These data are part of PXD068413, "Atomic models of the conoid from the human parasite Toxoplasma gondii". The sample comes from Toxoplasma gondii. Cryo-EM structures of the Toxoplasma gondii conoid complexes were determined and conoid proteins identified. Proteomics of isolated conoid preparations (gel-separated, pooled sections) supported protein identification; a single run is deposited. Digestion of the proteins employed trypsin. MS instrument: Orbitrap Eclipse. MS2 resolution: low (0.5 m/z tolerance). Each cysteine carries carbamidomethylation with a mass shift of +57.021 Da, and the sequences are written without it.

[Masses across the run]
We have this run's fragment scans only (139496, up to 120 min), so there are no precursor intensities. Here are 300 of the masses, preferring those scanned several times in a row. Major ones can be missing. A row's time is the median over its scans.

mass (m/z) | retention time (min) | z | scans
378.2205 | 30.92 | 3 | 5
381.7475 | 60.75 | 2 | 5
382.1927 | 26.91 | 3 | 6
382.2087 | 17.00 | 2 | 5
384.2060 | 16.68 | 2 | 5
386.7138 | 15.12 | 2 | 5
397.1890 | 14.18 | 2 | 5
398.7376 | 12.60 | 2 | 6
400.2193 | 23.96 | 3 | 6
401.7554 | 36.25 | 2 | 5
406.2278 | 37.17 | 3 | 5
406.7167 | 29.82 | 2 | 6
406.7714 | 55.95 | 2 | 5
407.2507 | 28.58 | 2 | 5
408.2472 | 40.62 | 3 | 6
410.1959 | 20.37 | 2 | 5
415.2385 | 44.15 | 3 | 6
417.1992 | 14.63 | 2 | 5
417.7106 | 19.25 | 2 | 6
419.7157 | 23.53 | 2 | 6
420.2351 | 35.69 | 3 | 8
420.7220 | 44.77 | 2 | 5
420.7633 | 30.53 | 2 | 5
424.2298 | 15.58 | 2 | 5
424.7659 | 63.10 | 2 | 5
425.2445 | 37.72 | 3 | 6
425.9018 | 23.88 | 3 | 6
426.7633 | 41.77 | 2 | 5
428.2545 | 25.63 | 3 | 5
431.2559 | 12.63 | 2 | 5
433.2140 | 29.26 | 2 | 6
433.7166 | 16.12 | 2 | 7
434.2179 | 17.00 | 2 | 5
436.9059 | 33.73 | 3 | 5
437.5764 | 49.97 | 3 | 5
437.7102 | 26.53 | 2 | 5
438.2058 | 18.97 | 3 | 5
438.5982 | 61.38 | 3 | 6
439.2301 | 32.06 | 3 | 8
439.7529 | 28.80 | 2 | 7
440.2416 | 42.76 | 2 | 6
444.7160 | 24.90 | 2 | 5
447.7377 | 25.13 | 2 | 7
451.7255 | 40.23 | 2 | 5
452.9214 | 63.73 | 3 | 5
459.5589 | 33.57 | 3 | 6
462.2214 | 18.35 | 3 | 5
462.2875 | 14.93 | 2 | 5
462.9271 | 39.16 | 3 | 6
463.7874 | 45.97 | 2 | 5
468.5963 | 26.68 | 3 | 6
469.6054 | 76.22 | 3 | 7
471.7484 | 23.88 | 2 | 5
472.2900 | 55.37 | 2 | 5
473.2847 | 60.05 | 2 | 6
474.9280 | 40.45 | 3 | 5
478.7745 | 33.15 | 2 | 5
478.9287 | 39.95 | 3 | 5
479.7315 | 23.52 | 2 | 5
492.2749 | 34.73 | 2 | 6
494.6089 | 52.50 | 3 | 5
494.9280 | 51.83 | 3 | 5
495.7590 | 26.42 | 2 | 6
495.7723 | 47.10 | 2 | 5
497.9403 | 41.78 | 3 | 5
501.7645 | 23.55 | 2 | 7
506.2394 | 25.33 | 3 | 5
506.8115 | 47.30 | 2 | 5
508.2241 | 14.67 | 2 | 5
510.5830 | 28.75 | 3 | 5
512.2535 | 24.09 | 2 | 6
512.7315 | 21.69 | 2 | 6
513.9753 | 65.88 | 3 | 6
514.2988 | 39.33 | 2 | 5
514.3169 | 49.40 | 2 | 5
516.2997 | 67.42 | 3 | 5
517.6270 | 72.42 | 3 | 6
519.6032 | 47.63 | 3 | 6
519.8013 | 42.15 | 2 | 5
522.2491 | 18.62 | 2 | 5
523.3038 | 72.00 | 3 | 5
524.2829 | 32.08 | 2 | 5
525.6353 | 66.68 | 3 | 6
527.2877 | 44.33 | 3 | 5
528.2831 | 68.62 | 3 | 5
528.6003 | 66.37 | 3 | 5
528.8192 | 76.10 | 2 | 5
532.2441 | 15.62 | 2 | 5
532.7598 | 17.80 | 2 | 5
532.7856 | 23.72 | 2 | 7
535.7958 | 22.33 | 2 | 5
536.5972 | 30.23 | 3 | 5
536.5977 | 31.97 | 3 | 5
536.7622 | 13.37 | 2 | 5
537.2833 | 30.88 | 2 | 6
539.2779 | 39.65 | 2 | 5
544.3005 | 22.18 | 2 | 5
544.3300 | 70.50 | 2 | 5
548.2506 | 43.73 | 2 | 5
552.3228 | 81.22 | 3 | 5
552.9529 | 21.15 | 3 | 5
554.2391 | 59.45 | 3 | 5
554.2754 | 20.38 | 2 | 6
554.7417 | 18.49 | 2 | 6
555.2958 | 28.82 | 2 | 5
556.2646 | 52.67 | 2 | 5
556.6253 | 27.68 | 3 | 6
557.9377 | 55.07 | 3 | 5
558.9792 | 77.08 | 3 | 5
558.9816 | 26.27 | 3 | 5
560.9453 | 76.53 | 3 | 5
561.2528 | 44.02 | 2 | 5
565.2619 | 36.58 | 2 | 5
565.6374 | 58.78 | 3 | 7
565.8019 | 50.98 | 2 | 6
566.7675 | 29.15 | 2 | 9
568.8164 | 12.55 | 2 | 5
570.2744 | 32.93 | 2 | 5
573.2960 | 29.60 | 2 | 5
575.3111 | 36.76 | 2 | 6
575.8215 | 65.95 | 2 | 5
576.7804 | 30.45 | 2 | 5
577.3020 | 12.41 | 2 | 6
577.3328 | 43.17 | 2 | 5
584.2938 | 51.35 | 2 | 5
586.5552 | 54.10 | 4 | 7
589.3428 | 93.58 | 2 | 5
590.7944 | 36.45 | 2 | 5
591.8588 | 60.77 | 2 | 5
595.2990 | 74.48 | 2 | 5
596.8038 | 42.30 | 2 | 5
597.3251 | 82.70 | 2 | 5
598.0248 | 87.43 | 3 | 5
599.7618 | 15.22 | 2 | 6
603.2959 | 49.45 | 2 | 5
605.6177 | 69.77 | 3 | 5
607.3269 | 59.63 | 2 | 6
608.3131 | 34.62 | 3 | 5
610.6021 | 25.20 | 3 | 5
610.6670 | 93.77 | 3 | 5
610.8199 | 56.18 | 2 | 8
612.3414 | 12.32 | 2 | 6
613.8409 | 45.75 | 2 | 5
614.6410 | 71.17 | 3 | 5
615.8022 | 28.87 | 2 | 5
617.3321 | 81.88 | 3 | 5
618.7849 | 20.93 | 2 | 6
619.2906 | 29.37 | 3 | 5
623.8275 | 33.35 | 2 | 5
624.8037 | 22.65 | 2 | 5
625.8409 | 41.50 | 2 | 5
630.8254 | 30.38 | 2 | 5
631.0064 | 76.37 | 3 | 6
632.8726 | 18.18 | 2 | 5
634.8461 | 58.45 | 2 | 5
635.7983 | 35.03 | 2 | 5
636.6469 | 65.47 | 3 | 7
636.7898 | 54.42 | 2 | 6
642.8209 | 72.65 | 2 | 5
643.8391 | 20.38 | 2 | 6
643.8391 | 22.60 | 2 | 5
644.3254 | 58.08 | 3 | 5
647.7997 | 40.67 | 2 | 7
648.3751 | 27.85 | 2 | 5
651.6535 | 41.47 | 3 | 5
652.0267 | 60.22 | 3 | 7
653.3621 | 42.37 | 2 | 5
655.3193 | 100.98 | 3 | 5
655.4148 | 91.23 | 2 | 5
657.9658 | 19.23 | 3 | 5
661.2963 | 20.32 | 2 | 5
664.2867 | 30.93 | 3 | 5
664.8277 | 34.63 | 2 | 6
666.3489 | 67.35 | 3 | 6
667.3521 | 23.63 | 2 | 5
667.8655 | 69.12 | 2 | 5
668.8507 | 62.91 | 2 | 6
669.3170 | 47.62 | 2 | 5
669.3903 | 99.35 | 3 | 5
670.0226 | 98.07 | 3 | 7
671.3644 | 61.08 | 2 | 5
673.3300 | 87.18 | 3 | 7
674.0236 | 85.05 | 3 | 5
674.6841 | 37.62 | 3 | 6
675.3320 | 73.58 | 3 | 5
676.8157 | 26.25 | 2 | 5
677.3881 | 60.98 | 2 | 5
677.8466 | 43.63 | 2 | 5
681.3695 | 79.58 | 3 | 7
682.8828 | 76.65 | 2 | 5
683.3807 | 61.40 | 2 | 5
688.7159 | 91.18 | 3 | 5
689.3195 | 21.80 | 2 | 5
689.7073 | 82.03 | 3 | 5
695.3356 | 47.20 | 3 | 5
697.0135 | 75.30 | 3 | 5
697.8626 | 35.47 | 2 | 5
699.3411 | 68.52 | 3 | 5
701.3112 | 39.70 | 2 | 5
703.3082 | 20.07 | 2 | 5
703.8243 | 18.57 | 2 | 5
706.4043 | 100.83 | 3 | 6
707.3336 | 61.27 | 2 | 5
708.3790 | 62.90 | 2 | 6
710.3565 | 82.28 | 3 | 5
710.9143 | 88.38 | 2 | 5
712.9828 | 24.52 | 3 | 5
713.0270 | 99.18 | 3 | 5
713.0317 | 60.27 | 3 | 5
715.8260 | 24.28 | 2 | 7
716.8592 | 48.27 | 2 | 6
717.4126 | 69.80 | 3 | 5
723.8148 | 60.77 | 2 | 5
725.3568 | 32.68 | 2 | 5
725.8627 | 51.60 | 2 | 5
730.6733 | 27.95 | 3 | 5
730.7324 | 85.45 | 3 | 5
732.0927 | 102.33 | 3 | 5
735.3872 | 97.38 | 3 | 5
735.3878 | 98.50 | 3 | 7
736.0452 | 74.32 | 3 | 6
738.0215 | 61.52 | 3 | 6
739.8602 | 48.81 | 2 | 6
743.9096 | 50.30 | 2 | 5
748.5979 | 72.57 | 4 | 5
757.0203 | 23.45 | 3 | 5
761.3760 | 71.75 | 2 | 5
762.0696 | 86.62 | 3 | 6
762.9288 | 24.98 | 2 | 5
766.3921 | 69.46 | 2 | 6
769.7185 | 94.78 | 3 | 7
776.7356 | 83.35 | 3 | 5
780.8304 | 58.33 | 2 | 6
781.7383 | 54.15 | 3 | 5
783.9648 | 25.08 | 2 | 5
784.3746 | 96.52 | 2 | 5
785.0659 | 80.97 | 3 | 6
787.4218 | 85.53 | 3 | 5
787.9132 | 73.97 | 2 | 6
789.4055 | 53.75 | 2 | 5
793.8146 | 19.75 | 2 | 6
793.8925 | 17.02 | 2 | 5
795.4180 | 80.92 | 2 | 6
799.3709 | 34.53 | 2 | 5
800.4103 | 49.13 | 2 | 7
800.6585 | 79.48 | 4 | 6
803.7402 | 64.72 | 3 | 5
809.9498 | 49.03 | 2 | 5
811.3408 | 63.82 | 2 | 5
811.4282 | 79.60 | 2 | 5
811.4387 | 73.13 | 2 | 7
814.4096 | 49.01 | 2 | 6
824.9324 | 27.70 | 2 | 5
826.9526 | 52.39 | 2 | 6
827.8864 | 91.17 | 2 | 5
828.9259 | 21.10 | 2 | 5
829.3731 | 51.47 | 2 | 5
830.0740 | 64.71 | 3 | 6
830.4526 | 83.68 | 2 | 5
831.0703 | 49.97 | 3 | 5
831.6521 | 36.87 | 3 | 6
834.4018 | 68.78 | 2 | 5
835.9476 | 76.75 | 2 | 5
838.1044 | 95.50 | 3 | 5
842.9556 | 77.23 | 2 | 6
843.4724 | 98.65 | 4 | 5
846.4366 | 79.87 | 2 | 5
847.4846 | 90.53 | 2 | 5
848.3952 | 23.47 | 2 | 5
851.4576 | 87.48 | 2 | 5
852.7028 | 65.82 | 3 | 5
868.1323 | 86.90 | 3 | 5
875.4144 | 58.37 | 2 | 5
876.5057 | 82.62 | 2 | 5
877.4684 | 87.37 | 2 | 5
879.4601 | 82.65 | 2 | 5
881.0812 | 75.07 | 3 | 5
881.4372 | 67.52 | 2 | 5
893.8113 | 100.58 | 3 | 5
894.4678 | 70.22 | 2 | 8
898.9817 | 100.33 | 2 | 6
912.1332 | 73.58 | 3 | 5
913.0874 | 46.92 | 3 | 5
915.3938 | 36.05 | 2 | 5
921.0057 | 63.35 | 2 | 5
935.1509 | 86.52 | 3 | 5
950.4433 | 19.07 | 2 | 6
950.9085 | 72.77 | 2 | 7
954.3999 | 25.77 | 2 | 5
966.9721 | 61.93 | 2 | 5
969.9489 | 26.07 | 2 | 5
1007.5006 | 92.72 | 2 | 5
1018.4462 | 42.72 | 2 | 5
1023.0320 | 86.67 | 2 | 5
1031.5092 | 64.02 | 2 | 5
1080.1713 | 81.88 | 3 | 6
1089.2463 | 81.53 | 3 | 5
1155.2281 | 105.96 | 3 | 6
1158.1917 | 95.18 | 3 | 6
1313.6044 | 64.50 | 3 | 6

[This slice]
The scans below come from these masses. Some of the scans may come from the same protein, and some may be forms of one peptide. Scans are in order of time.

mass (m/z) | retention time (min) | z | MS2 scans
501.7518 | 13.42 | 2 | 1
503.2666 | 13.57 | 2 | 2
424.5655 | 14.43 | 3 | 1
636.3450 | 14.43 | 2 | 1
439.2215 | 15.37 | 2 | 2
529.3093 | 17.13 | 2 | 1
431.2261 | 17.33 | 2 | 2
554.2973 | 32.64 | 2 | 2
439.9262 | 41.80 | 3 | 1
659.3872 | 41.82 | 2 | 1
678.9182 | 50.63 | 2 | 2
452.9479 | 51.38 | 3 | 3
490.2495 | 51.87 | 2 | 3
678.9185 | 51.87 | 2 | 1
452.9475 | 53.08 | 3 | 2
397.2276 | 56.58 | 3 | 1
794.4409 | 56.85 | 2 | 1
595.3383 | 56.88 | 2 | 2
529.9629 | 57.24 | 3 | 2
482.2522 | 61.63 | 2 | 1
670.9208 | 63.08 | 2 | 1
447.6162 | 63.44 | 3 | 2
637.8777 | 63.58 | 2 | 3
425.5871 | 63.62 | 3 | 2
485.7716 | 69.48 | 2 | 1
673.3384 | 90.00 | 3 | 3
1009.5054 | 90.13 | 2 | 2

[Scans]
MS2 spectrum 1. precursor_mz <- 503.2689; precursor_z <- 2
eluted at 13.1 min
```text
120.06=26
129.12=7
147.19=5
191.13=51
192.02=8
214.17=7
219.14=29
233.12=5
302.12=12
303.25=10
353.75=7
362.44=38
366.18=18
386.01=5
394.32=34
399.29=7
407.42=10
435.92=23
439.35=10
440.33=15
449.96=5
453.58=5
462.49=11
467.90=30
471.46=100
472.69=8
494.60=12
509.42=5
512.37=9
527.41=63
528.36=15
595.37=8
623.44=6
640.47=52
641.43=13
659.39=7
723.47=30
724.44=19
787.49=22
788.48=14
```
Peptide call: AFM[+15.9949]ISHRK (prob. 99%)
Interpreted peaks:
* 120.06 = imm. F
* 129.12 = y1-H2O
* 147.19 = y1
* 191.13 = a2
* 219.14 = b2
* 303.25 = y2
* 366.18 = b3
* 394.32 = y6²⁺
* 440.33 = y3
* 467.90 = y7²⁺
* 494.60 = precursor-H2O²⁺
* 509.42 = y4-H2O
* 527.41 = y4
* 528.36 = y4+i
* 623.44 = y5-NH3
* 640.47 = y5
* 641.43 = y5+i
* 787.49 = y6
* 788.48 = y6+i

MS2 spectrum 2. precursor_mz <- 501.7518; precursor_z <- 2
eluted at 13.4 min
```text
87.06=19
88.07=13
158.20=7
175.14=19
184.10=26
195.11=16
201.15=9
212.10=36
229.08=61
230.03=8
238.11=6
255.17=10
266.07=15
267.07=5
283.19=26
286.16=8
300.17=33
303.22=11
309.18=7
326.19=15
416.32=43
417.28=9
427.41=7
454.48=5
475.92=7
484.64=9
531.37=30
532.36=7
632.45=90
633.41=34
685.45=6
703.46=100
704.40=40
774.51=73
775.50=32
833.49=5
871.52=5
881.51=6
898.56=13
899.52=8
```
Peptide call: NNAATDIQR (prob. 99%)
Interpreted peaks:
* 87.06 = a1
* 158.20 = y1-NH3
* 175.14 = y1
* 201.15 = a2
* 212.10 = b2-NH3
* 229.08 = b2
* 266.07 = y4²⁺
* 283.19 = b3-NH3
* 286.16 = y2-NH3
* 300.17 = b3
* 303.22 = y2
* 416.32 = y3
* 417.28 = y3+i
* 531.37 = y4
* 532.36 = y4+i
* 632.45 = y5
* 633.41 = y5+i
* 685.45 = y6-H2O
* 703.46 = y6
* 704.40 = y6+i
* 774.51 = y7
* 775.50 = y7+i
* 871.52 = y8-NH3

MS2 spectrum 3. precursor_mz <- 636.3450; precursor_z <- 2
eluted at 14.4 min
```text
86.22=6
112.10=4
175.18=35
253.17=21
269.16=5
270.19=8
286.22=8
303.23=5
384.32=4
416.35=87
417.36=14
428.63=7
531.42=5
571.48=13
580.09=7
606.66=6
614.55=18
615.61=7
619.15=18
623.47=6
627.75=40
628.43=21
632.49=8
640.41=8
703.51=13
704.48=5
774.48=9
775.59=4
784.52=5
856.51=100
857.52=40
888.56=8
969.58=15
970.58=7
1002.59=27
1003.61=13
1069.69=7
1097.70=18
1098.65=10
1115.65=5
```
Compared with scan 2, the neutral mass is about 269.19 Da heavier. Shared peaks include that scan's y1, y2, y3, y4, y5, y6 and y7.
Peptide call: LRNNAATDIQR (prob. 99%)
Interpreted peaks:
* 175.18 = y1
* 253.17 = b2-NH3
* 270.19 = b2
* 286.22 = y2-NH3
* 303.23 = y2
* 384.32 = b3
* 416.35 = y3
* 417.36 = y3+i
* 531.42 = y4
* 580.09 = y10²⁺
* 623.47 = b6-NH3
* 627.75 = precursor-H2O²⁺
* 632.49 = y5
* 640.41 = b6
* 703.51 = y6
* 704.48 = y6+i
* 774.48 = y7
* 775.59 = y7+i
* 856.51 = b8
* 857.52 = b8+i
* 888.56 = y8
* 969.58 = b9
* 970.58 = b9+i
* 1002.59 = y9
* 1003.61 = y9+i
* 1069.69 = a10
* 1097.70 = b10
* 1098.65 = b10+i

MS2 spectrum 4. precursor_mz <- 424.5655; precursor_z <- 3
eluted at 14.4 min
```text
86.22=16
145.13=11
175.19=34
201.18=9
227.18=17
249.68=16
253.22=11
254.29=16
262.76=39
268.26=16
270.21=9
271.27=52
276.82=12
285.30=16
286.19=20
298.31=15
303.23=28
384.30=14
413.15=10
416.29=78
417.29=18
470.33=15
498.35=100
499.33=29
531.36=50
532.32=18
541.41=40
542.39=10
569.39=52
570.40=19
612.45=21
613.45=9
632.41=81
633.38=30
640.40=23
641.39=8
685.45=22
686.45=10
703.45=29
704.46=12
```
The same neutral mass as scan 3, at another charge and at about the same time. Recurring here: that scan's b3, b6, y1, y2, y3, y4, y5 and y6.
Peptide call: LRNNAATDIQR (prob. 99%)
Interpreted peaks:
* 86.22 = imm. L/I
* 175.19 = y1
* 249.68 = b4²⁺
* 253.22 = b2-NH3
* 270.21 = b2
* 285.30 = b5²⁺ or y2-H2O
* 286.19 = y2-NH3
* 303.23 = y2
* 384.30 = b3
* 416.29 = y3
* 417.29 = y3+i
* 470.33 = a4
* 498.35 = b4
* 499.33 = b4+i
* 531.36 = y4
* 532.32 = y4+i
* 569.39 = b5
* 570.40 = b5+i
* 632.41 = y5
* 633.38 = y5+i
* 640.40 = b6
* 641.39 = b6+i
* 685.45 = y6-H2O
* 686.45 = y6-H2O+i
* 703.45 = y6
* 704.46 = y6+i

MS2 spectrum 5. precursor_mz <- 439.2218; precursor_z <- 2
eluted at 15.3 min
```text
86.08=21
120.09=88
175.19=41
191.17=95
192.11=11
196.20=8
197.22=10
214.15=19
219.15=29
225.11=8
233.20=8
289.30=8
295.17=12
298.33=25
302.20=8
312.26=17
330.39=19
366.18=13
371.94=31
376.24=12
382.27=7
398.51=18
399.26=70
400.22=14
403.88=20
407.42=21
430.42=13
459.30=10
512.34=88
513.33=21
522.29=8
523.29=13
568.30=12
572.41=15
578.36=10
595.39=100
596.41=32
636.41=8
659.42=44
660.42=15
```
Compared with scan 1, the neutral mass is about 128.09 Da lighter. Shared peaks include that scan's b2 and b3. Moved by the same mass: that scan's y2 to 175.19 (y1 here), y3 to 312.26 (y2 here), y4 to 399.26 (y3 here), y5 to 512.34 (y4 here), y6 to 659.42 (y5 here).
Peptide call: AFM[+15.9949]ISHR (prob. 99%)
Interpreted peaks:
* 86.08 = imm. L/I
* 120.09 = imm. F
* 175.19 = y1
* 191.17 = a2
* 219.15 = b2
* 295.17 = y2-NH3
* 312.26 = y2
* 330.39 = y5²⁺
* 366.18 = b3
* 382.27 = y3-NH3
* 399.26 = y3
* 400.22 = y3+i
* 403.88 = y6²⁺
* 430.42 = precursor-H2O²⁺
* 512.34 = y4
* 513.33 = y4+i
* 659.42 = y5
* 660.42 = y5+i

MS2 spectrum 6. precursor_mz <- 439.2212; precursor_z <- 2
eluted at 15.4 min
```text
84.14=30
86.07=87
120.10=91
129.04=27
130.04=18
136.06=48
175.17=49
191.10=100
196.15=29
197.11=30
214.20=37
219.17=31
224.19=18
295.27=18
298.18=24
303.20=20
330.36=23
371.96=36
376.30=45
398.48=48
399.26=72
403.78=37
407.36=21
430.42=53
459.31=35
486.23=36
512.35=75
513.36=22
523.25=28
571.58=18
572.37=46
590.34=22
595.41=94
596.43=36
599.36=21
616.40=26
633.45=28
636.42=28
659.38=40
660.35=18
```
Same precursor as scan 5 and at about the same time. The peaks in common include that scan's b2, y1, y3, y4, y5, y5²⁺ and y6²⁺.
Peptide call: AFM[+15.9949]ISHR (prob. 99%)
Interpreted peaks:
* 86.07 = imm. L/I
* 120.10 = imm. F
* 175.17 = y1
* 191.10 = a2
* 219.17 = b2
* 295.27 = y2-NH3
* 330.36 = y5²⁺
* 399.26 = y3
* 403.78 = y6²⁺
* 430.42 = precursor-H2O²⁺
* 512.35 = y4
* 513.36 = y4+i
* 659.38 = y5
* 660.35 = y5+i

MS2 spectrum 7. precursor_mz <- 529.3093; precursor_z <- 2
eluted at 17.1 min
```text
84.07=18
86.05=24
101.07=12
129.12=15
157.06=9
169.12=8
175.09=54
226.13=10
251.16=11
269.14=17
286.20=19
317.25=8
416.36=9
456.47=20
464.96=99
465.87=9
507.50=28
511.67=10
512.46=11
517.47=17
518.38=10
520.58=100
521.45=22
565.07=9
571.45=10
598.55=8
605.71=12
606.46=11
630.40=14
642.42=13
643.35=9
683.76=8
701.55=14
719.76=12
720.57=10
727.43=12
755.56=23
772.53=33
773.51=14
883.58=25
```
Peptide call: ERAALTIQR (prob. 99%)
Interpreted peaks:
* 86.05 = imm. L/I
* 175.09 = y1
* 269.14 = b2-NH3
* 286.20 = b2
* 416.36 = y3
* 464.96 = y8²⁺
* 517.47 = y4
* 520.58 = precursor-H2O²⁺
* 630.40 = y5
* 642.42 = b6
* 701.55 = y6
* 755.56 = b7
* 772.53 = y7
* 773.51 = y7+i
* 883.58 = b8

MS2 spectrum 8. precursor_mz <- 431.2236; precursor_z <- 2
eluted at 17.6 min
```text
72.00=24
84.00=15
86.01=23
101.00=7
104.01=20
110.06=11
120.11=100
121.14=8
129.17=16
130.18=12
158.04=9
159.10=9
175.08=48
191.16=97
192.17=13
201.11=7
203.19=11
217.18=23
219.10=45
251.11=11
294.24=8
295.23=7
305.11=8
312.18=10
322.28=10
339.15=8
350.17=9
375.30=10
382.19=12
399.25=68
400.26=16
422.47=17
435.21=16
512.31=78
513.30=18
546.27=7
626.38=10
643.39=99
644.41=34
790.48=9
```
Relative to scan 6, the neutral mass is about 16.00 Da lighter. The peaks in common include scan 6's b2, y1, y3 and y4. Shifted by that mass: scan 6's y5 to 643.39.
Peptide call: AFMISHR (prob. 99%)
Interpreted peaks:
* 86.01 = imm. L/I
* 104.01 = imm. M
* 110.06 = imm. H
* 120.11 = imm. F
* 158.04 = y1-NH3
* 175.08 = y1
* 191.16 = a2
* 201.11 = b2-H2O
* 219.10 = b2
* 294.24 = y2-H2O
* 312.18 = y2
* 322.28 = y5²⁺ or a3
* 350.17 = b3
* 382.19 = y3-NH3
* 399.25 = y3
* 400.26 = y3+i
* 422.47 = precursor-H2O²⁺
* 435.21 = a4
* 512.31 = y4
* 513.30 = y4+i
* 643.39 = y5
* 644.41 = y5+i
* 790.48 = y6

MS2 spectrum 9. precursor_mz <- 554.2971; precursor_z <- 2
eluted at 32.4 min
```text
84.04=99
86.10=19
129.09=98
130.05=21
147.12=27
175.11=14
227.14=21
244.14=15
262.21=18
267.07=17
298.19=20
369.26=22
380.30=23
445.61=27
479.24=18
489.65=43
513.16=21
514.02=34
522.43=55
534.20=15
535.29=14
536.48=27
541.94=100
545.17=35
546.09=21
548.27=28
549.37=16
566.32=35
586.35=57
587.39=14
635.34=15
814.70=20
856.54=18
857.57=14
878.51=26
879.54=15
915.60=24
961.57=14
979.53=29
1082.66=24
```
Peptide call: KTGWLM[+15.9949]IDK (prob. 99%)
Interpreted peaks:
* 86.10 = imm. L/I
* 129.09 = y1-H2O
* 147.12 = y1
* 244.14 = y2-H2O
* 262.21 = y2
* 522.43 = y4
* 545.17 = precursor-H2O²⁺
* 586.35 = b5
* 587.39 = b5+i
* 635.34 = y5
* 878.51 = y7
* 879.54 = y7+i
* 961.57 = b8
* 979.53 = y8

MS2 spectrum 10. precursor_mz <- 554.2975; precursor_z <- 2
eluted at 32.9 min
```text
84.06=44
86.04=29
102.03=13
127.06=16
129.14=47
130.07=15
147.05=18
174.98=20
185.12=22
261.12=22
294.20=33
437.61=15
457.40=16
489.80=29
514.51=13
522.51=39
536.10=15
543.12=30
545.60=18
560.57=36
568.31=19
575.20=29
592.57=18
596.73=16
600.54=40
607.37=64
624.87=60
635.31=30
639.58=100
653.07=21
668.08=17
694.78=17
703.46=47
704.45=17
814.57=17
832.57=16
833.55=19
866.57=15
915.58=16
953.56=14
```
Same precursor as scan 9. Recurring here: scan 9's y1, y4 and y5.
Peptide call: KTGWLM[+15.9949]IDK (prob. 90%)
Interpreted peaks:
* 86.04 = imm. L/I
* 129.14 = y1-H2O
* 147.05 = y1
* 522.51 = y4
* 545.60 = precursor-H2O²⁺
* 568.31 = b5-H2O
* 635.31 = y5

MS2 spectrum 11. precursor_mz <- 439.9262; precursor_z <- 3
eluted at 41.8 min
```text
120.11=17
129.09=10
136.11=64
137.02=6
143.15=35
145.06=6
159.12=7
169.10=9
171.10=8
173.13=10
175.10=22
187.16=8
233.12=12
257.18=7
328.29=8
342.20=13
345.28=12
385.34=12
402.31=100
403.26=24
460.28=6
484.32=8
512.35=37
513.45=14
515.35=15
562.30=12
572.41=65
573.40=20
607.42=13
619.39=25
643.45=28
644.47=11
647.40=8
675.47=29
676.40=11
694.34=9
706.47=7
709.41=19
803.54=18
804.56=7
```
Peptide call: KAAAIGYAGIGGLR (prob. 99%)
Interpreted peaks:
* 136.11 = imm. Y
* 173.13 = y3²⁺
* 175.10 = y1
* 328.29 = y3-NH3
* 342.20 = b4
* 345.28 = y3
* 385.34 = y4-NH3
* 402.31 = y4
* 403.26 = y4+i
* 484.32 = a6
* 512.35 = b6
* 513.45 = b6+i
* 515.35 = y5
* 572.41 = y6
* 573.40 = y6+i
* 643.45 = y7
* 644.47 = y7+i
* 675.47 = b7
* 676.40 = b7+i
* 803.54 = b9
* 804.56 = b9+i

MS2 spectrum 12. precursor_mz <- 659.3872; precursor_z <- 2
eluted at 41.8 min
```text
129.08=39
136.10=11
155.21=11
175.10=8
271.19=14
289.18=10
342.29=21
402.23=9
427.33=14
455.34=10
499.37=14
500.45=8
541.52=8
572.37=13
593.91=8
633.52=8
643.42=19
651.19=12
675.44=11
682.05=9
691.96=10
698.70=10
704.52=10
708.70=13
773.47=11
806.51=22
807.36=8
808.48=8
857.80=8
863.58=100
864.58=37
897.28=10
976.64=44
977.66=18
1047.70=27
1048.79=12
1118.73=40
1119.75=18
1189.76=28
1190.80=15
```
The same neutral mass as scan 11, at another charge and at about the same time. Shared peaks include scan 11's b4, b7, y1, y4, y6 and y7.
Peptide call: KAAAIGYAGIGGLR (prob. 99%)
Interpreted peaks:
* 136.10 = imm. Y
* 175.10 = y1
* 271.19 = b3
* 342.29 = b4
* 402.23 = y4
* 427.33 = a5
* 455.34 = b5
* 572.37 = y6
* 643.42 = y7
* 675.44 = b7
* 806.51 = y8
* 807.36 = y8+i
* 863.58 = y9
* 864.58 = y9+i
* 976.64 = y10
* 977.66 = y10+i
* 1047.70 = y11
* 1048.79 = y11+i
* 1118.73 = y12
* 1119.75 = y12+i
* 1189.76 = y13
* 1190.80 = y13+i

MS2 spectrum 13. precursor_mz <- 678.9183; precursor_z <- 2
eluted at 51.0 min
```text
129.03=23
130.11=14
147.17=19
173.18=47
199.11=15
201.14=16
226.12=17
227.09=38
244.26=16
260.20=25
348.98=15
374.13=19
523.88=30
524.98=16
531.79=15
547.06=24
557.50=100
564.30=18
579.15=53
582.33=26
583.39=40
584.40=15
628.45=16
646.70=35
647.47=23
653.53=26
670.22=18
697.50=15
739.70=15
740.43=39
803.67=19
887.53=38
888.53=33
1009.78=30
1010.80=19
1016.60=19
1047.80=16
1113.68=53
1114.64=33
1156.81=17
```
Peptide call: TVM[+15.9949]ANLKPLILK (prob. 99%)
Interpreted peaks:
* 129.03 = y1-H2O
* 147.17 = y1
* 173.18 = a2
* 201.14 = b2
* 260.20 = y2
* 579.15 = y10²⁺
* 583.39 = y5
* 584.40 = y5+i
* 628.45 = b6-H2O or y11²⁺
* 670.22 = precursor-H2O²⁺
* 1009.78 = y9
* 1010.80 = y9+i
* 1156.81 = y10

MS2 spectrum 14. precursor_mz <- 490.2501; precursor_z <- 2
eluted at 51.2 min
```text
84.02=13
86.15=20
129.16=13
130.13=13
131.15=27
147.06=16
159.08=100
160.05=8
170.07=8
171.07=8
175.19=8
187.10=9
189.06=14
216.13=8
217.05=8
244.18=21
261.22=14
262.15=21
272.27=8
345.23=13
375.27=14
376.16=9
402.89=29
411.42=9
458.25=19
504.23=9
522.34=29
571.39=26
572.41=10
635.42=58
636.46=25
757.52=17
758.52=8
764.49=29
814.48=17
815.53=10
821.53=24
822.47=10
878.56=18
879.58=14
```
Against scan 9, this peptide measures about 128.09 Da lighter. Recurring here: scan 9's y1, y2, y4, y5 and y7. Shifted by that mass: scan 9's b5 to 458.25 (b4 here).
Peptide call: TGWLM[+15.9949]IDK (prob. 99%)
Interpreted peaks:
* 86.15 = imm. L/I
* 129.16 = y1-H2O
* 130.13 = y1-NH3
* 131.15 = a2
* 147.06 = y1
* 244.18 = y2-H2O
* 262.15 = y2
* 345.23 = b3
* 375.27 = y3
* 411.42 = y6²⁺
* 458.25 = b4
* 522.34 = y4
* 635.42 = y5
* 636.46 = y5+i
* 821.53 = y6
* 822.47 = y6+i
* 878.56 = y7

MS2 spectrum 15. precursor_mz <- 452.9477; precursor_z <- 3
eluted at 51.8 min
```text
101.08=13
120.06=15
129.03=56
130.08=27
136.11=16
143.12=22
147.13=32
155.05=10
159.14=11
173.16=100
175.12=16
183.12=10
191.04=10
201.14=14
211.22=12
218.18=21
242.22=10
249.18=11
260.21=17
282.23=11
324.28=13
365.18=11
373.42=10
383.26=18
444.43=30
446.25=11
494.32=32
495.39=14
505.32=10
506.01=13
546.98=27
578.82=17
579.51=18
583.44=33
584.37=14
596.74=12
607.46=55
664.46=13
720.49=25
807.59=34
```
Same neutral mass as scan 13, in a different charge state. The peaks in common include scan 13's b2, y1, y2, y5 and y10²⁺.
Peptide call: TVM[+15.9949]ANLKPLILK (prob. 99%)
Interpreted peaks:
* 129.03 = y1-H2O
* 147.13 = y1
* 173.16 = a2
* 183.12 = b2-H2O
* 201.14 = b2
* 242.22 = y2-H2O
* 260.21 = y2
* 373.42 = y3
* 505.32 = y9²⁺ or a5
* 578.82 = y10²⁺
* 583.44 = y5
* 584.37 = y5+i

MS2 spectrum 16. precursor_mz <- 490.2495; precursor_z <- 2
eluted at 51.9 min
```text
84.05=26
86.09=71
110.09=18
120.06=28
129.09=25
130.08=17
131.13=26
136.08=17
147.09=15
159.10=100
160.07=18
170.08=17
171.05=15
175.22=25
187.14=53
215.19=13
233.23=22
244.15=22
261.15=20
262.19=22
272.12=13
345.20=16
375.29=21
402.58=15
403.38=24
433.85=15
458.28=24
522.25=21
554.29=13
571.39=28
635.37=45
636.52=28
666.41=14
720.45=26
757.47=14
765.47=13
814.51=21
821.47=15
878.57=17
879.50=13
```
The same precursor as scan 14. Shared peaks include that scan's b4, y1, y2, y3, y4, y5, y6 and y7.
Peptide call: TGWLM[+15.9949]IDK (prob. 99%)
Interpreted peaks:
* 86.09 = imm. L/I
* 129.09 = y1-H2O
* 131.13 = a2
* 147.09 = y1
* 244.15 = y2-H2O
* 262.19 = y2
* 345.20 = b3
* 375.29 = y3
* 458.28 = b4
* 522.25 = y4
* 635.37 = y5
* 821.47 = y6
* 878.57 = y7

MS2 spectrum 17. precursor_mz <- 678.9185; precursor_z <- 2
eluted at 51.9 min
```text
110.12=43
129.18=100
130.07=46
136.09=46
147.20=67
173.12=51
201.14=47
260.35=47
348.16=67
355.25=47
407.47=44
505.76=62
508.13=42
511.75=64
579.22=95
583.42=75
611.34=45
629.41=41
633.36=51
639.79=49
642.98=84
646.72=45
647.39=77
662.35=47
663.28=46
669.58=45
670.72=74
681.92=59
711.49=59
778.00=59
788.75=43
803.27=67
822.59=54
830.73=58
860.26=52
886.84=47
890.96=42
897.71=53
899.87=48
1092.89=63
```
The same precursor as scan 13. Shared peaks include scan 13's b2, y1, y2 and y5.
Peptide call: TVM[+15.9949]ANLKPLILK (prob. 99%)
Interpreted peaks:
* 147.20 = y1
* 173.12 = a2
* 201.14 = b2
* 260.35 = y2
* 348.16 = b3
* 355.25 = y3-H2O
* 583.42 = y5
* 711.49 = y6

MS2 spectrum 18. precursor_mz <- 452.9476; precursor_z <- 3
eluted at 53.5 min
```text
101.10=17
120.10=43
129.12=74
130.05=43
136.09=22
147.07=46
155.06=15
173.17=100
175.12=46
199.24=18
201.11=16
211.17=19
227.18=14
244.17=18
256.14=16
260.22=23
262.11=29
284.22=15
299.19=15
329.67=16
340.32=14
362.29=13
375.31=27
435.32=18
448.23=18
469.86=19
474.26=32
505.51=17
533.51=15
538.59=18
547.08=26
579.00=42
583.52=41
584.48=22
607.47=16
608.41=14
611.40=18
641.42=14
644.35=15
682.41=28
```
The same precursor as scan 15, but 2 min later. The peaks in common include scan 15's b2, y1, y2, y5 and y10²⁺.
Peptide call: TVM[+15.9949]ANLKPLILK (prob. 99%)
Interpreted peaks:
* 129.12 = y1-H2O
* 147.07 = y1
* 173.17 = a2
* 201.11 = b2
* 260.22 = y2
* 469.86 = y8²⁺
* 505.51 = y9²⁺
* 579.00 = y10²⁺
* 583.52 = y5

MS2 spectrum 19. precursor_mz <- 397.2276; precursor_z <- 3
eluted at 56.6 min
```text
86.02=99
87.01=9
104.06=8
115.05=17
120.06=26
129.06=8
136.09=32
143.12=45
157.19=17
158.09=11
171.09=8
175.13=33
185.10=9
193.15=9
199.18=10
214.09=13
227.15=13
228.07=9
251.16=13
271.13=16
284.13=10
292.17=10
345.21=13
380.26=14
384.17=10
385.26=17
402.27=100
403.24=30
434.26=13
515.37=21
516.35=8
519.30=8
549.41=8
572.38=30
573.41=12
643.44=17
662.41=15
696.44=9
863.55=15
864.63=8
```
Against scan 11, this peptide measures about 128.10 Da lighter. The peaks in common include that scan's y1, y3, y4, y5, y6 and y7. Shifted by that mass: that scan's b4 to 214.09 (b3 here), b6 to 384.17 (b5 here).
Peptide call: AAAIGYAGIGGLR (prob. 99%)
Interpreted peaks:
* 86.02 = imm. L/I
* 115.05 = a2
* 136.09 = imm. Y
* 143.12 = b2
* 157.19 = y1-H2O
* 175.13 = y1
* 214.09 = b3
* 271.13 = y2-NH3
* 345.21 = y3
* 384.17 = b5
* 385.26 = y4-NH3
* 402.27 = y4
* 403.24 = y4+i
* 515.37 = y5
* 516.35 = y5+i
* 572.38 = y6
* 573.41 = y6+i
* 643.44 = y7
* 863.55 = y9
* 864.63 = y9+i

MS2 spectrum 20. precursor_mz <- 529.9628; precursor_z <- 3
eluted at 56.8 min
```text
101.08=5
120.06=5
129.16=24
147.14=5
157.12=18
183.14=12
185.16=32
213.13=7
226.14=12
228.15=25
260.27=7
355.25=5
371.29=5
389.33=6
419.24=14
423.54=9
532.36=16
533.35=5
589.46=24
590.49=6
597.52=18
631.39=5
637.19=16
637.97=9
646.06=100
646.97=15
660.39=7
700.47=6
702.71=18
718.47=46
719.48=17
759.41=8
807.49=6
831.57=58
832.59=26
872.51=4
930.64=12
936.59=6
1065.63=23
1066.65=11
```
Peptide call: LAIPKEEFQLGNTK (prob. 99%)
Interpreted peaks:
* 120.06 = imm. F
* 129.16 = y1-H2O
* 147.14 = y1
* 157.12 = a2
* 185.16 = b2
* 419.24 = y4
* 532.36 = y5
* 597.52 = y10²⁺
* 637.19 = y11-H2O²⁺ or y11-NH3²⁺
* 646.06 = y11²⁺
* 660.39 = y6
* 702.71 = y12²⁺
* 807.49 = y7
* 936.59 = y8
* 1065.63 = y9
* 1066.65 = y9+i

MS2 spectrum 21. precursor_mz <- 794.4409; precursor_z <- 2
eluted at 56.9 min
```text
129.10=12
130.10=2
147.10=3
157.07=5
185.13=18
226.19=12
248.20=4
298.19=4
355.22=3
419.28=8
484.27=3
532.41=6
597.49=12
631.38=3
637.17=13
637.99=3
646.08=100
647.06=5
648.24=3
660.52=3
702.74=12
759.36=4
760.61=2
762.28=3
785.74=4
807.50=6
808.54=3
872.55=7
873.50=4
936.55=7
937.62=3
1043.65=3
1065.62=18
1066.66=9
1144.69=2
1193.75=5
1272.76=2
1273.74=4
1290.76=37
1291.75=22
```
Same neutral mass as scan 20, in a different charge state and at about the same time. The peaks in common include scan 20's y5, y6, y7, y8, y9, y10²⁺, y11²⁺ and y12²⁺.
Peptide call: LAIPKEEFQLGNTK (prob. 99%)
Interpreted peaks:
* 129.10 = y1-H2O
* 147.10 = y1
* 157.07 = a2
* 185.13 = b2
* 248.20 = y2
* 298.19 = b3
* 419.28 = y4
* 532.41 = y5
* 597.49 = y10²⁺
* 637.17 = y11-H2O²⁺
* 646.08 = y11²⁺
* 660.52 = y6
* 702.74 = y12²⁺
* 807.50 = y7
* 808.54 = y7+i
* 936.55 = y8
* 937.62 = y8+i
* 1065.62 = y9
* 1066.66 = y9+i
* 1193.75 = y10
* 1272.76 = y11-H2O
* 1273.74 = y11-NH3
* 1290.76 = y11
* 1291.75 = y11+i

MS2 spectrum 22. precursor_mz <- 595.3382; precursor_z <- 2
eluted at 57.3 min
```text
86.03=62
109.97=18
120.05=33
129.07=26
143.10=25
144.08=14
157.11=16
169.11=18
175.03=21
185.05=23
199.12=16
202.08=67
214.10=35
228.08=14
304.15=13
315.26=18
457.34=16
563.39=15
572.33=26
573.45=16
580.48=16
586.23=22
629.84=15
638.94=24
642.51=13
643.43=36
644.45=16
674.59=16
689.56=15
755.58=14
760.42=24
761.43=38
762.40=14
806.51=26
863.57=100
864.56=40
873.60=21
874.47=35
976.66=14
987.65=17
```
The same neutral mass as scan 19, at another charge. Shared peaks include scan 19's b2, b3, y1, y6, y7 and y9.
Peptide call: AAAIGYAGIGGLR (prob. 99%)
Interpreted peaks:
* 86.03 = imm. L/I
* 143.10 = b2
* 157.11 = y1-H2O
* 175.03 = y1
* 214.10 = b3
* 572.33 = y6
* 586.23 = precursor-H2O²⁺
* 643.43 = y7
* 644.45 = y7+i
* 760.42 = a9
* 806.51 = y8
* 863.57 = y9
* 864.56 = y9+i
* 976.66 = y10

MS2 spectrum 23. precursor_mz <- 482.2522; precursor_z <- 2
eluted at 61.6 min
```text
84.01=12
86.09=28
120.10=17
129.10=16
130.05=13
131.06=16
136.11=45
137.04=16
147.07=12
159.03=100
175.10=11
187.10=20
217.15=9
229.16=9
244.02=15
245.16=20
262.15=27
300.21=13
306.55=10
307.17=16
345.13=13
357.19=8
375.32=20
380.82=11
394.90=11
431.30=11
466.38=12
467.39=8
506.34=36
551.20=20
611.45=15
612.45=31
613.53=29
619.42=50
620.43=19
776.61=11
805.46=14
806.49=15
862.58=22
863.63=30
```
Against scan 16, the neutral mass is about 15.99 Da lighter. Recurring here: scan 16's b3, y1, y2 and y3. Moved by the same mass: that scan's y4 to 506.34, y5 to 619.42, y6 to 805.46, y7 to 862.58.
Peptide call: TGWLMIDK (prob. 99%)
Interpreted peaks:
* 86.09 = imm. L/I
* 129.10 = y1-H2O
* 131.06 = a2
* 147.07 = y1
* 245.16 = y2-NH3
* 262.15 = y2
* 345.13 = b3
* 375.32 = y3
* 506.34 = y4
* 619.42 = y5
* 620.43 = y5+i
* 805.46 = y6
* 862.58 = y7

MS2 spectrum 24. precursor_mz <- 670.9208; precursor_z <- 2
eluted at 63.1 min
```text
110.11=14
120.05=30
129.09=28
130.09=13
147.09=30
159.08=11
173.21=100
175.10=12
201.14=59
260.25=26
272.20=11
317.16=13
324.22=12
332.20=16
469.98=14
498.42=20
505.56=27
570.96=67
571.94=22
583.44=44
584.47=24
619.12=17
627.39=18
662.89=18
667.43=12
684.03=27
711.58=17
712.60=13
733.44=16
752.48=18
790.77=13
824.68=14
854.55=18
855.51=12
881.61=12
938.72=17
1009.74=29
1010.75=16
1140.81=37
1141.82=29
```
Relative to scan 18, the neutral mass is about 15.99 Da lighter. Shared peaks include that scan's b2, y1, y2, y5, y8²⁺ and y9²⁺. Shifted by that mass, divided by the ion's charge: that scan's y10²⁺ to 570.96.
Peptide call: TVMANLKPLILK (prob. 99%)
Interpreted peaks:
* 129.09 = y1-H2O
* 147.09 = y1
* 173.21 = a2
* 201.14 = b2
* 260.25 = y2
* 332.20 = b3
* 469.98 = y8²⁺
* 505.56 = y9²⁺
* 570.96 = y10²⁺
* 583.44 = y5
* 711.58 = y6
* 824.68 = y7
* 938.72 = y8
* 1009.74 = y9
* 1010.75 = y9+i
* 1140.81 = y10
* 1141.82 = y10+i

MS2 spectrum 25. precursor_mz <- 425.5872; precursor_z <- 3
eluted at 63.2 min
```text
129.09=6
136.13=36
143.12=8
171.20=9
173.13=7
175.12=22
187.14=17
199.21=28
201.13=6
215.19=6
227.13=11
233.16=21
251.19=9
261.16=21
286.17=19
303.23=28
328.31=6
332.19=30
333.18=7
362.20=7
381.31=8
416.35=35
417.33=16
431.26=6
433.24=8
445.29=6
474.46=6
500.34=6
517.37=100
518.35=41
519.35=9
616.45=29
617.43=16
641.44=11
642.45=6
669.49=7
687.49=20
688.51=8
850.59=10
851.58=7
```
Peptide call: LLTPYAVTIQR (prob. 99%)
Interpreted peaks:
* 136.13 = imm. Y
* 175.12 = y1
* 199.21 = a2
* 227.13 = b2
* 286.17 = y2-NH3
* 303.23 = y2
* 328.31 = b3
* 416.35 = y3
* 474.46 = y8²⁺
* 500.34 = y4-NH3
* 517.37 = y4
* 518.35 = y4+i
* 616.45 = y5
* 641.44 = b6-H2O
* 642.45 = b6-H2O+i
* 669.49 = y6-H2O
* 687.49 = y6
* 688.51 = y6+i
* 850.59 = y7
* 851.58 = y7+i

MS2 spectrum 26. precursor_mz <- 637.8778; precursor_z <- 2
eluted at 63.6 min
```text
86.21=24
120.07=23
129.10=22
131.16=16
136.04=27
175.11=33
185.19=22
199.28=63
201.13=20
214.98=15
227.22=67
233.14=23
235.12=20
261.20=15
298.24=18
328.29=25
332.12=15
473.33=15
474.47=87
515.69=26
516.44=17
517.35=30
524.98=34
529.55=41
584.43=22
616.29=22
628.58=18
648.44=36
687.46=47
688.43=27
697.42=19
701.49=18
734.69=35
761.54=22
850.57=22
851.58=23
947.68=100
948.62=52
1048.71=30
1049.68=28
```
Same neutral mass as scan 25, in a different charge state and at about the same time. Shared peaks include scan 25's b2, b3, y1, y4, y5, y6, y7 and y8²⁺.
Peptide call: LLTPYAVTIQR (prob. 99%)
Interpreted peaks:
* 136.04 = imm. Y
* 175.11 = y1
* 199.28 = a2
* 227.22 = b2
* 328.29 = b3
* 474.47 = y8²⁺
* 517.35 = y4
* 524.98 = y9²⁺
* 616.29 = y5
* 687.46 = y6
* 688.43 = y6+i
* 850.57 = y7
* 947.68 = y8
* 948.62 = y8+i
* 1048.71 = y9

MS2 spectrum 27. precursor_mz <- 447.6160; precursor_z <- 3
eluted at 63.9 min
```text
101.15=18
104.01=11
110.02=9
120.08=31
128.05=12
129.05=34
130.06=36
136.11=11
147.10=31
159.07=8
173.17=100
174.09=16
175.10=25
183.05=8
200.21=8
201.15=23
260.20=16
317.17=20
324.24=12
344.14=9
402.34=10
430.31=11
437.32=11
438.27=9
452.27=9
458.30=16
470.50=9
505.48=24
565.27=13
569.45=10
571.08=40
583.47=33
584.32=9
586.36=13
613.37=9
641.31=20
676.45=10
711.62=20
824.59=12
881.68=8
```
Same neutral mass as scan 24, at another charge. Recurring here: scan 24's b2, y1, y2, y5, y6, y7, y9²⁺ and y10²⁺.
Peptide call: TVMANLKPLILK (prob. 99%)
Interpreted peaks:
* 104.01 = imm. M
* 129.05 = y1-H2O
* 130.06 = y1-NH3
* 147.10 = y1
* 173.17 = a2
* 183.05 = b2-H2O
* 201.15 = b2
* 260.20 = y2
* 505.48 = y9²⁺
* 571.08 = y10²⁺
* 583.47 = y5
* 584.32 = y5+i
* 711.62 = y6
* 824.59 = y7

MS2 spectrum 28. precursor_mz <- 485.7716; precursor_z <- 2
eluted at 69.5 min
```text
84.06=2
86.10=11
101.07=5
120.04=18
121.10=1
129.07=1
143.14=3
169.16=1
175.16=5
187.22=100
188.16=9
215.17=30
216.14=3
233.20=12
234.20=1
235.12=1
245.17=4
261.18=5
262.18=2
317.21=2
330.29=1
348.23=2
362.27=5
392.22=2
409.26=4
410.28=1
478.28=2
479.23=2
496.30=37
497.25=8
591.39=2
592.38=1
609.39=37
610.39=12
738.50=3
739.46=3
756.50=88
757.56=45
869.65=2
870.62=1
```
Peptide call: TLFLSFSR (prob. 99%)
Interpreted peaks:
* 86.10 = imm. L/I
* 120.04 = imm. F
* 175.16 = y1
* 187.22 = a2
* 215.17 = b2
* 245.17 = y2-NH3
* 262.18 = y2
* 362.27 = b3
* 392.22 = y3-NH3
* 409.26 = y3
* 410.28 = y3+i
* 478.28 = y4-H2O
* 496.30 = y4
* 497.25 = y4+i
* 591.39 = y5-H2O
* 609.39 = y5
* 610.39 = y5+i
* 738.50 = y6-H2O
* 756.50 = y6
* 757.56 = y6+i

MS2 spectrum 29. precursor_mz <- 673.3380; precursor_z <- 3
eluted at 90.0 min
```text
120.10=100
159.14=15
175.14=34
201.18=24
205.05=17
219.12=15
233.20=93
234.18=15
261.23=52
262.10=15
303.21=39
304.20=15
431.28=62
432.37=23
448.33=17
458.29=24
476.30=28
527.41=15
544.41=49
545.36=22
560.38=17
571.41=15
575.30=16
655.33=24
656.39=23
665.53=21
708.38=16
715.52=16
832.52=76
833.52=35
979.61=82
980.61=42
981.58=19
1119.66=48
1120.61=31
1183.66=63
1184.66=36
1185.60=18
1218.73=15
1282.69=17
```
Peptide call: IFAGSIFVGM[+15.9949]FCQLQQR (prob. 99%)
Interpreted peaks:
* 120.10 = imm. F
* 175.14 = y1
* 233.20 = a2
* 261.23 = b2
* 303.21 = y2
* 431.28 = y3
* 432.37 = y3+i
* 448.33 = a5
* 458.29 = b5-H2O
* 476.30 = b5
* 527.41 = y4-NH3
* 544.41 = y4
* 545.36 = y4+i
* 571.41 = b6-H2O
* 655.33 = y5-NH3
* 708.38 = a7
* 715.52 = y11²⁺
* 832.52 = y6
* 833.52 = y6+i
* 979.61 = y7
* 980.61 = y7+i
* 1183.66 = y9
* 1184.66 = y9+i
* 1282.69 = y10

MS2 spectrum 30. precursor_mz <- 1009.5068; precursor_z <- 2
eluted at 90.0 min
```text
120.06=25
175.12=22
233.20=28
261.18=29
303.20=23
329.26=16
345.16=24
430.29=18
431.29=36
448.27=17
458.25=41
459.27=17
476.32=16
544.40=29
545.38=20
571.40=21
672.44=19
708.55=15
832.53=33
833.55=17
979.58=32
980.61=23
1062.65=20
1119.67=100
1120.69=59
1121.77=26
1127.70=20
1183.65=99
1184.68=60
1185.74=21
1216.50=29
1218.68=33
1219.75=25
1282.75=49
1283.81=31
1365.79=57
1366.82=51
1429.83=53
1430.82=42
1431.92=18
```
Same neutral mass as scan 29, in a different charge state and at about the same time. The peaks in common include scan 29's y1, y2, y3, y4, y6, y7, y9 and y10.
Peptide call: IFAGSIFVGM[+15.9949]FCQLQQR (prob. 99%)
Interpreted peaks:
* 120.06 = imm. F
* 175.12 = y1
* 233.20 = a2
* 261.18 = b2
* 303.20 = y2
* 431.29 = y3
* 448.27 = a5
* 458.25 = b5-H2O
* 459.27 = b5-H2O+i
* 476.32 = b5
* 544.40 = y4
* 571.40 = b6-H2O
* 672.44 = y5
* 708.55 = a7
* 832.53 = y6
* 833.55 = y6+i
* 979.58 = y7
* 980.61 = y7+i
* 1183.65 = y9
* 1184.68 = y9+i
* 1282.75 = y10
* 1283.81 = y10+i
* 1429.83 = y11
* 1430.82 = y11+i

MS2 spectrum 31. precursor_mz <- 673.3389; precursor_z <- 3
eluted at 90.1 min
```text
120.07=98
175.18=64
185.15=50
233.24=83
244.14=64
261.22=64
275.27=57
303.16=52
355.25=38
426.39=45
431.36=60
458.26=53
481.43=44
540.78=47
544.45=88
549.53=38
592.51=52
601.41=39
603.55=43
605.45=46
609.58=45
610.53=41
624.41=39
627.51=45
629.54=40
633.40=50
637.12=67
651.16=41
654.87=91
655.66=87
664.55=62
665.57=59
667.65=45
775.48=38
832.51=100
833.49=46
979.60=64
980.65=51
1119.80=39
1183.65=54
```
The same precursor as scan 29 and at about the same time. Recurring here: that scan's b2, y1, y2, y3, y4, y6, y7 and y9.
Peptide call: IFAGSIFVGM[+15.9949]FCQLQQR (prob. 99%)
Interpreted peaks:
* 120.07 = imm. F
* 175.18 = y1
* 233.24 = a2
* 261.22 = b2
* 303.16 = y2
* 431.36 = y3
* 544.45 = y4
* 592.51 = y9²⁺
* 667.65 = precursor-H2O³⁺
* 832.51 = y6
* 833.49 = y6+i
* 979.60 = y7
* 980.65 = y7+i
* 1183.65 = y9

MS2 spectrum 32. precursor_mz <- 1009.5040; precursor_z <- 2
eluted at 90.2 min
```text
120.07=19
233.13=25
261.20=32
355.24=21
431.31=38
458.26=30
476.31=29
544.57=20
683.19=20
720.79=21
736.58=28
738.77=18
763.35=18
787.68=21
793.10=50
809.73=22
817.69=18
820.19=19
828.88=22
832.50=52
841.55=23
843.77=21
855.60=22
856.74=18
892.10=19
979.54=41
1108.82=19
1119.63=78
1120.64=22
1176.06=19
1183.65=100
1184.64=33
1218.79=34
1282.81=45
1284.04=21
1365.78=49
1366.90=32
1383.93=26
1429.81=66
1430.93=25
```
Same neutral mass as scan 29, at another charge and at about the same time. The peaks in common include that scan's b2, b5, y3, y4, y6, y7, y9 and y10.
Peptide call: IFAGSIFVGM[+15.9949]FCQLQQR (prob. 99%)
Interpreted peaks:
* 120.07 = imm. F
* 233.13 = a2
* 261.20 = b2
* 431.31 = y3
* 458.26 = b5-H2O
* 476.31 = b5
* 544.57 = y4
* 736.58 = b7
* 832.50 = y6
* 979.54 = y7
* 1183.65 = y9
* 1184.64 = y9+i
* 1282.81 = y10
* 1429.81 = y11
* 1430.93 = y11+i

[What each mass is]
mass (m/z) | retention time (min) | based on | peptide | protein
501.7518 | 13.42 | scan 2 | NNAATDIQR | Myosin H (A0A125YQD4)
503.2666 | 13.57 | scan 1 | AFM[+15.9949]ISHRK | Myosin H (A0A125YQD4)
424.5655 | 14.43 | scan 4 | LRNNAATDIQR | Myosin H (A0A125YQD4)
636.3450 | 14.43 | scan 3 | LRNNAATDIQR | Myosin H (A0A125YQD4)
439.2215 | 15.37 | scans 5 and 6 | AFM[+15.9949]ISHR | Myosin H (A0A125YQD4)
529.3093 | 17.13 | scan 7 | ERAALTIQR | Myosin H (A0A125YQD4)
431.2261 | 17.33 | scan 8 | AFMISHR | Myosin H (A0A125YQD4)
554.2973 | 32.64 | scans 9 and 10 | KTGWLM[+15.9949]IDK | Myosin H (A0A125YQD4)
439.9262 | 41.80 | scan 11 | KAAAIGYAGIGGLR | Myosin H (A0A125YQD4)
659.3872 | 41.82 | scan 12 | KAAAIGYAGIGGLR | Myosin H (A0A125YQD4)
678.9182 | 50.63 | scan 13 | TVM[+15.9949]ANLKPLILK | Myosin H (A0A125YQD4)
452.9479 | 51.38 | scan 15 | TVM[+15.9949]ANLKPLILK | Myosin H (A0A125YQD4)
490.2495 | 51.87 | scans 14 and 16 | TGWLM[+15.9949]IDK | Myosin H (A0A125YQD4)
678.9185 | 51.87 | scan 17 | TVM[+15.9949]ANLKPLILK | Myosin H (A0A125YQD4)
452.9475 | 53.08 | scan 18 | TVM[+15.9949]ANLKPLILK | Myosin H (A0A125YQD4)
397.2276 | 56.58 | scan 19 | AAAIGYAGIGGLR | Myosin H (A0A125YQD4)
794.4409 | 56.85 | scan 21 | LAIPKEEFQLGNTK | Myosin H (A0A125YQD4)
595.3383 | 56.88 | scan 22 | AAAIGYAGIGGLR | Myosin H (A0A125YQD4)
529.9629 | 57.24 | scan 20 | LAIPKEEFQLGNTK | Myosin H (A0A125YQD4)
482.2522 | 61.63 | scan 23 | TGWLMIDK | Myosin H (A0A125YQD4)
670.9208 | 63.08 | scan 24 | TVMANLKPLILK | Myosin H (A0A125YQD4)
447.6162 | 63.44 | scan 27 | TVMANLKPLILK | Myosin H (A0A125YQD4)
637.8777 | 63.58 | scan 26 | LLTPYAVTIQR | Myosin H (A0A125YQD4)
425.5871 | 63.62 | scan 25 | LLTPYAVTIQR | Myosin H (A0A125YQD4)
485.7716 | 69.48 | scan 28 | TLFLSFSR | Myosin H (A0A125YQD4)
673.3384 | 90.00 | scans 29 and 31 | IFAGSIFVGM[+15.9949]FCQLQQR | Myosin H (A0A125YQD4)
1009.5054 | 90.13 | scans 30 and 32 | IFAGSIFVGM[+15.9949]FCQLQQR | Myosin H (A0A125YQD4)

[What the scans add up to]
- Scans 1, 2, 3, 4, 5, 6, 7, 8, 9, 10, 11, 12, 13, 14, 15, 16, 17, 18, 19, 20, 21, 22, 23, 24, 25, 26, 27, 28, 29, 30, 31 and 32: 14 peptides of Myosin H (TGME49_243250, A0A125YQD4). These scans cover residues 731-744, 749-757, 761-772, 784-791, 818-834, 836-844, 870-883, 886-893, 921-931 and 947-957 of its 1513 residues.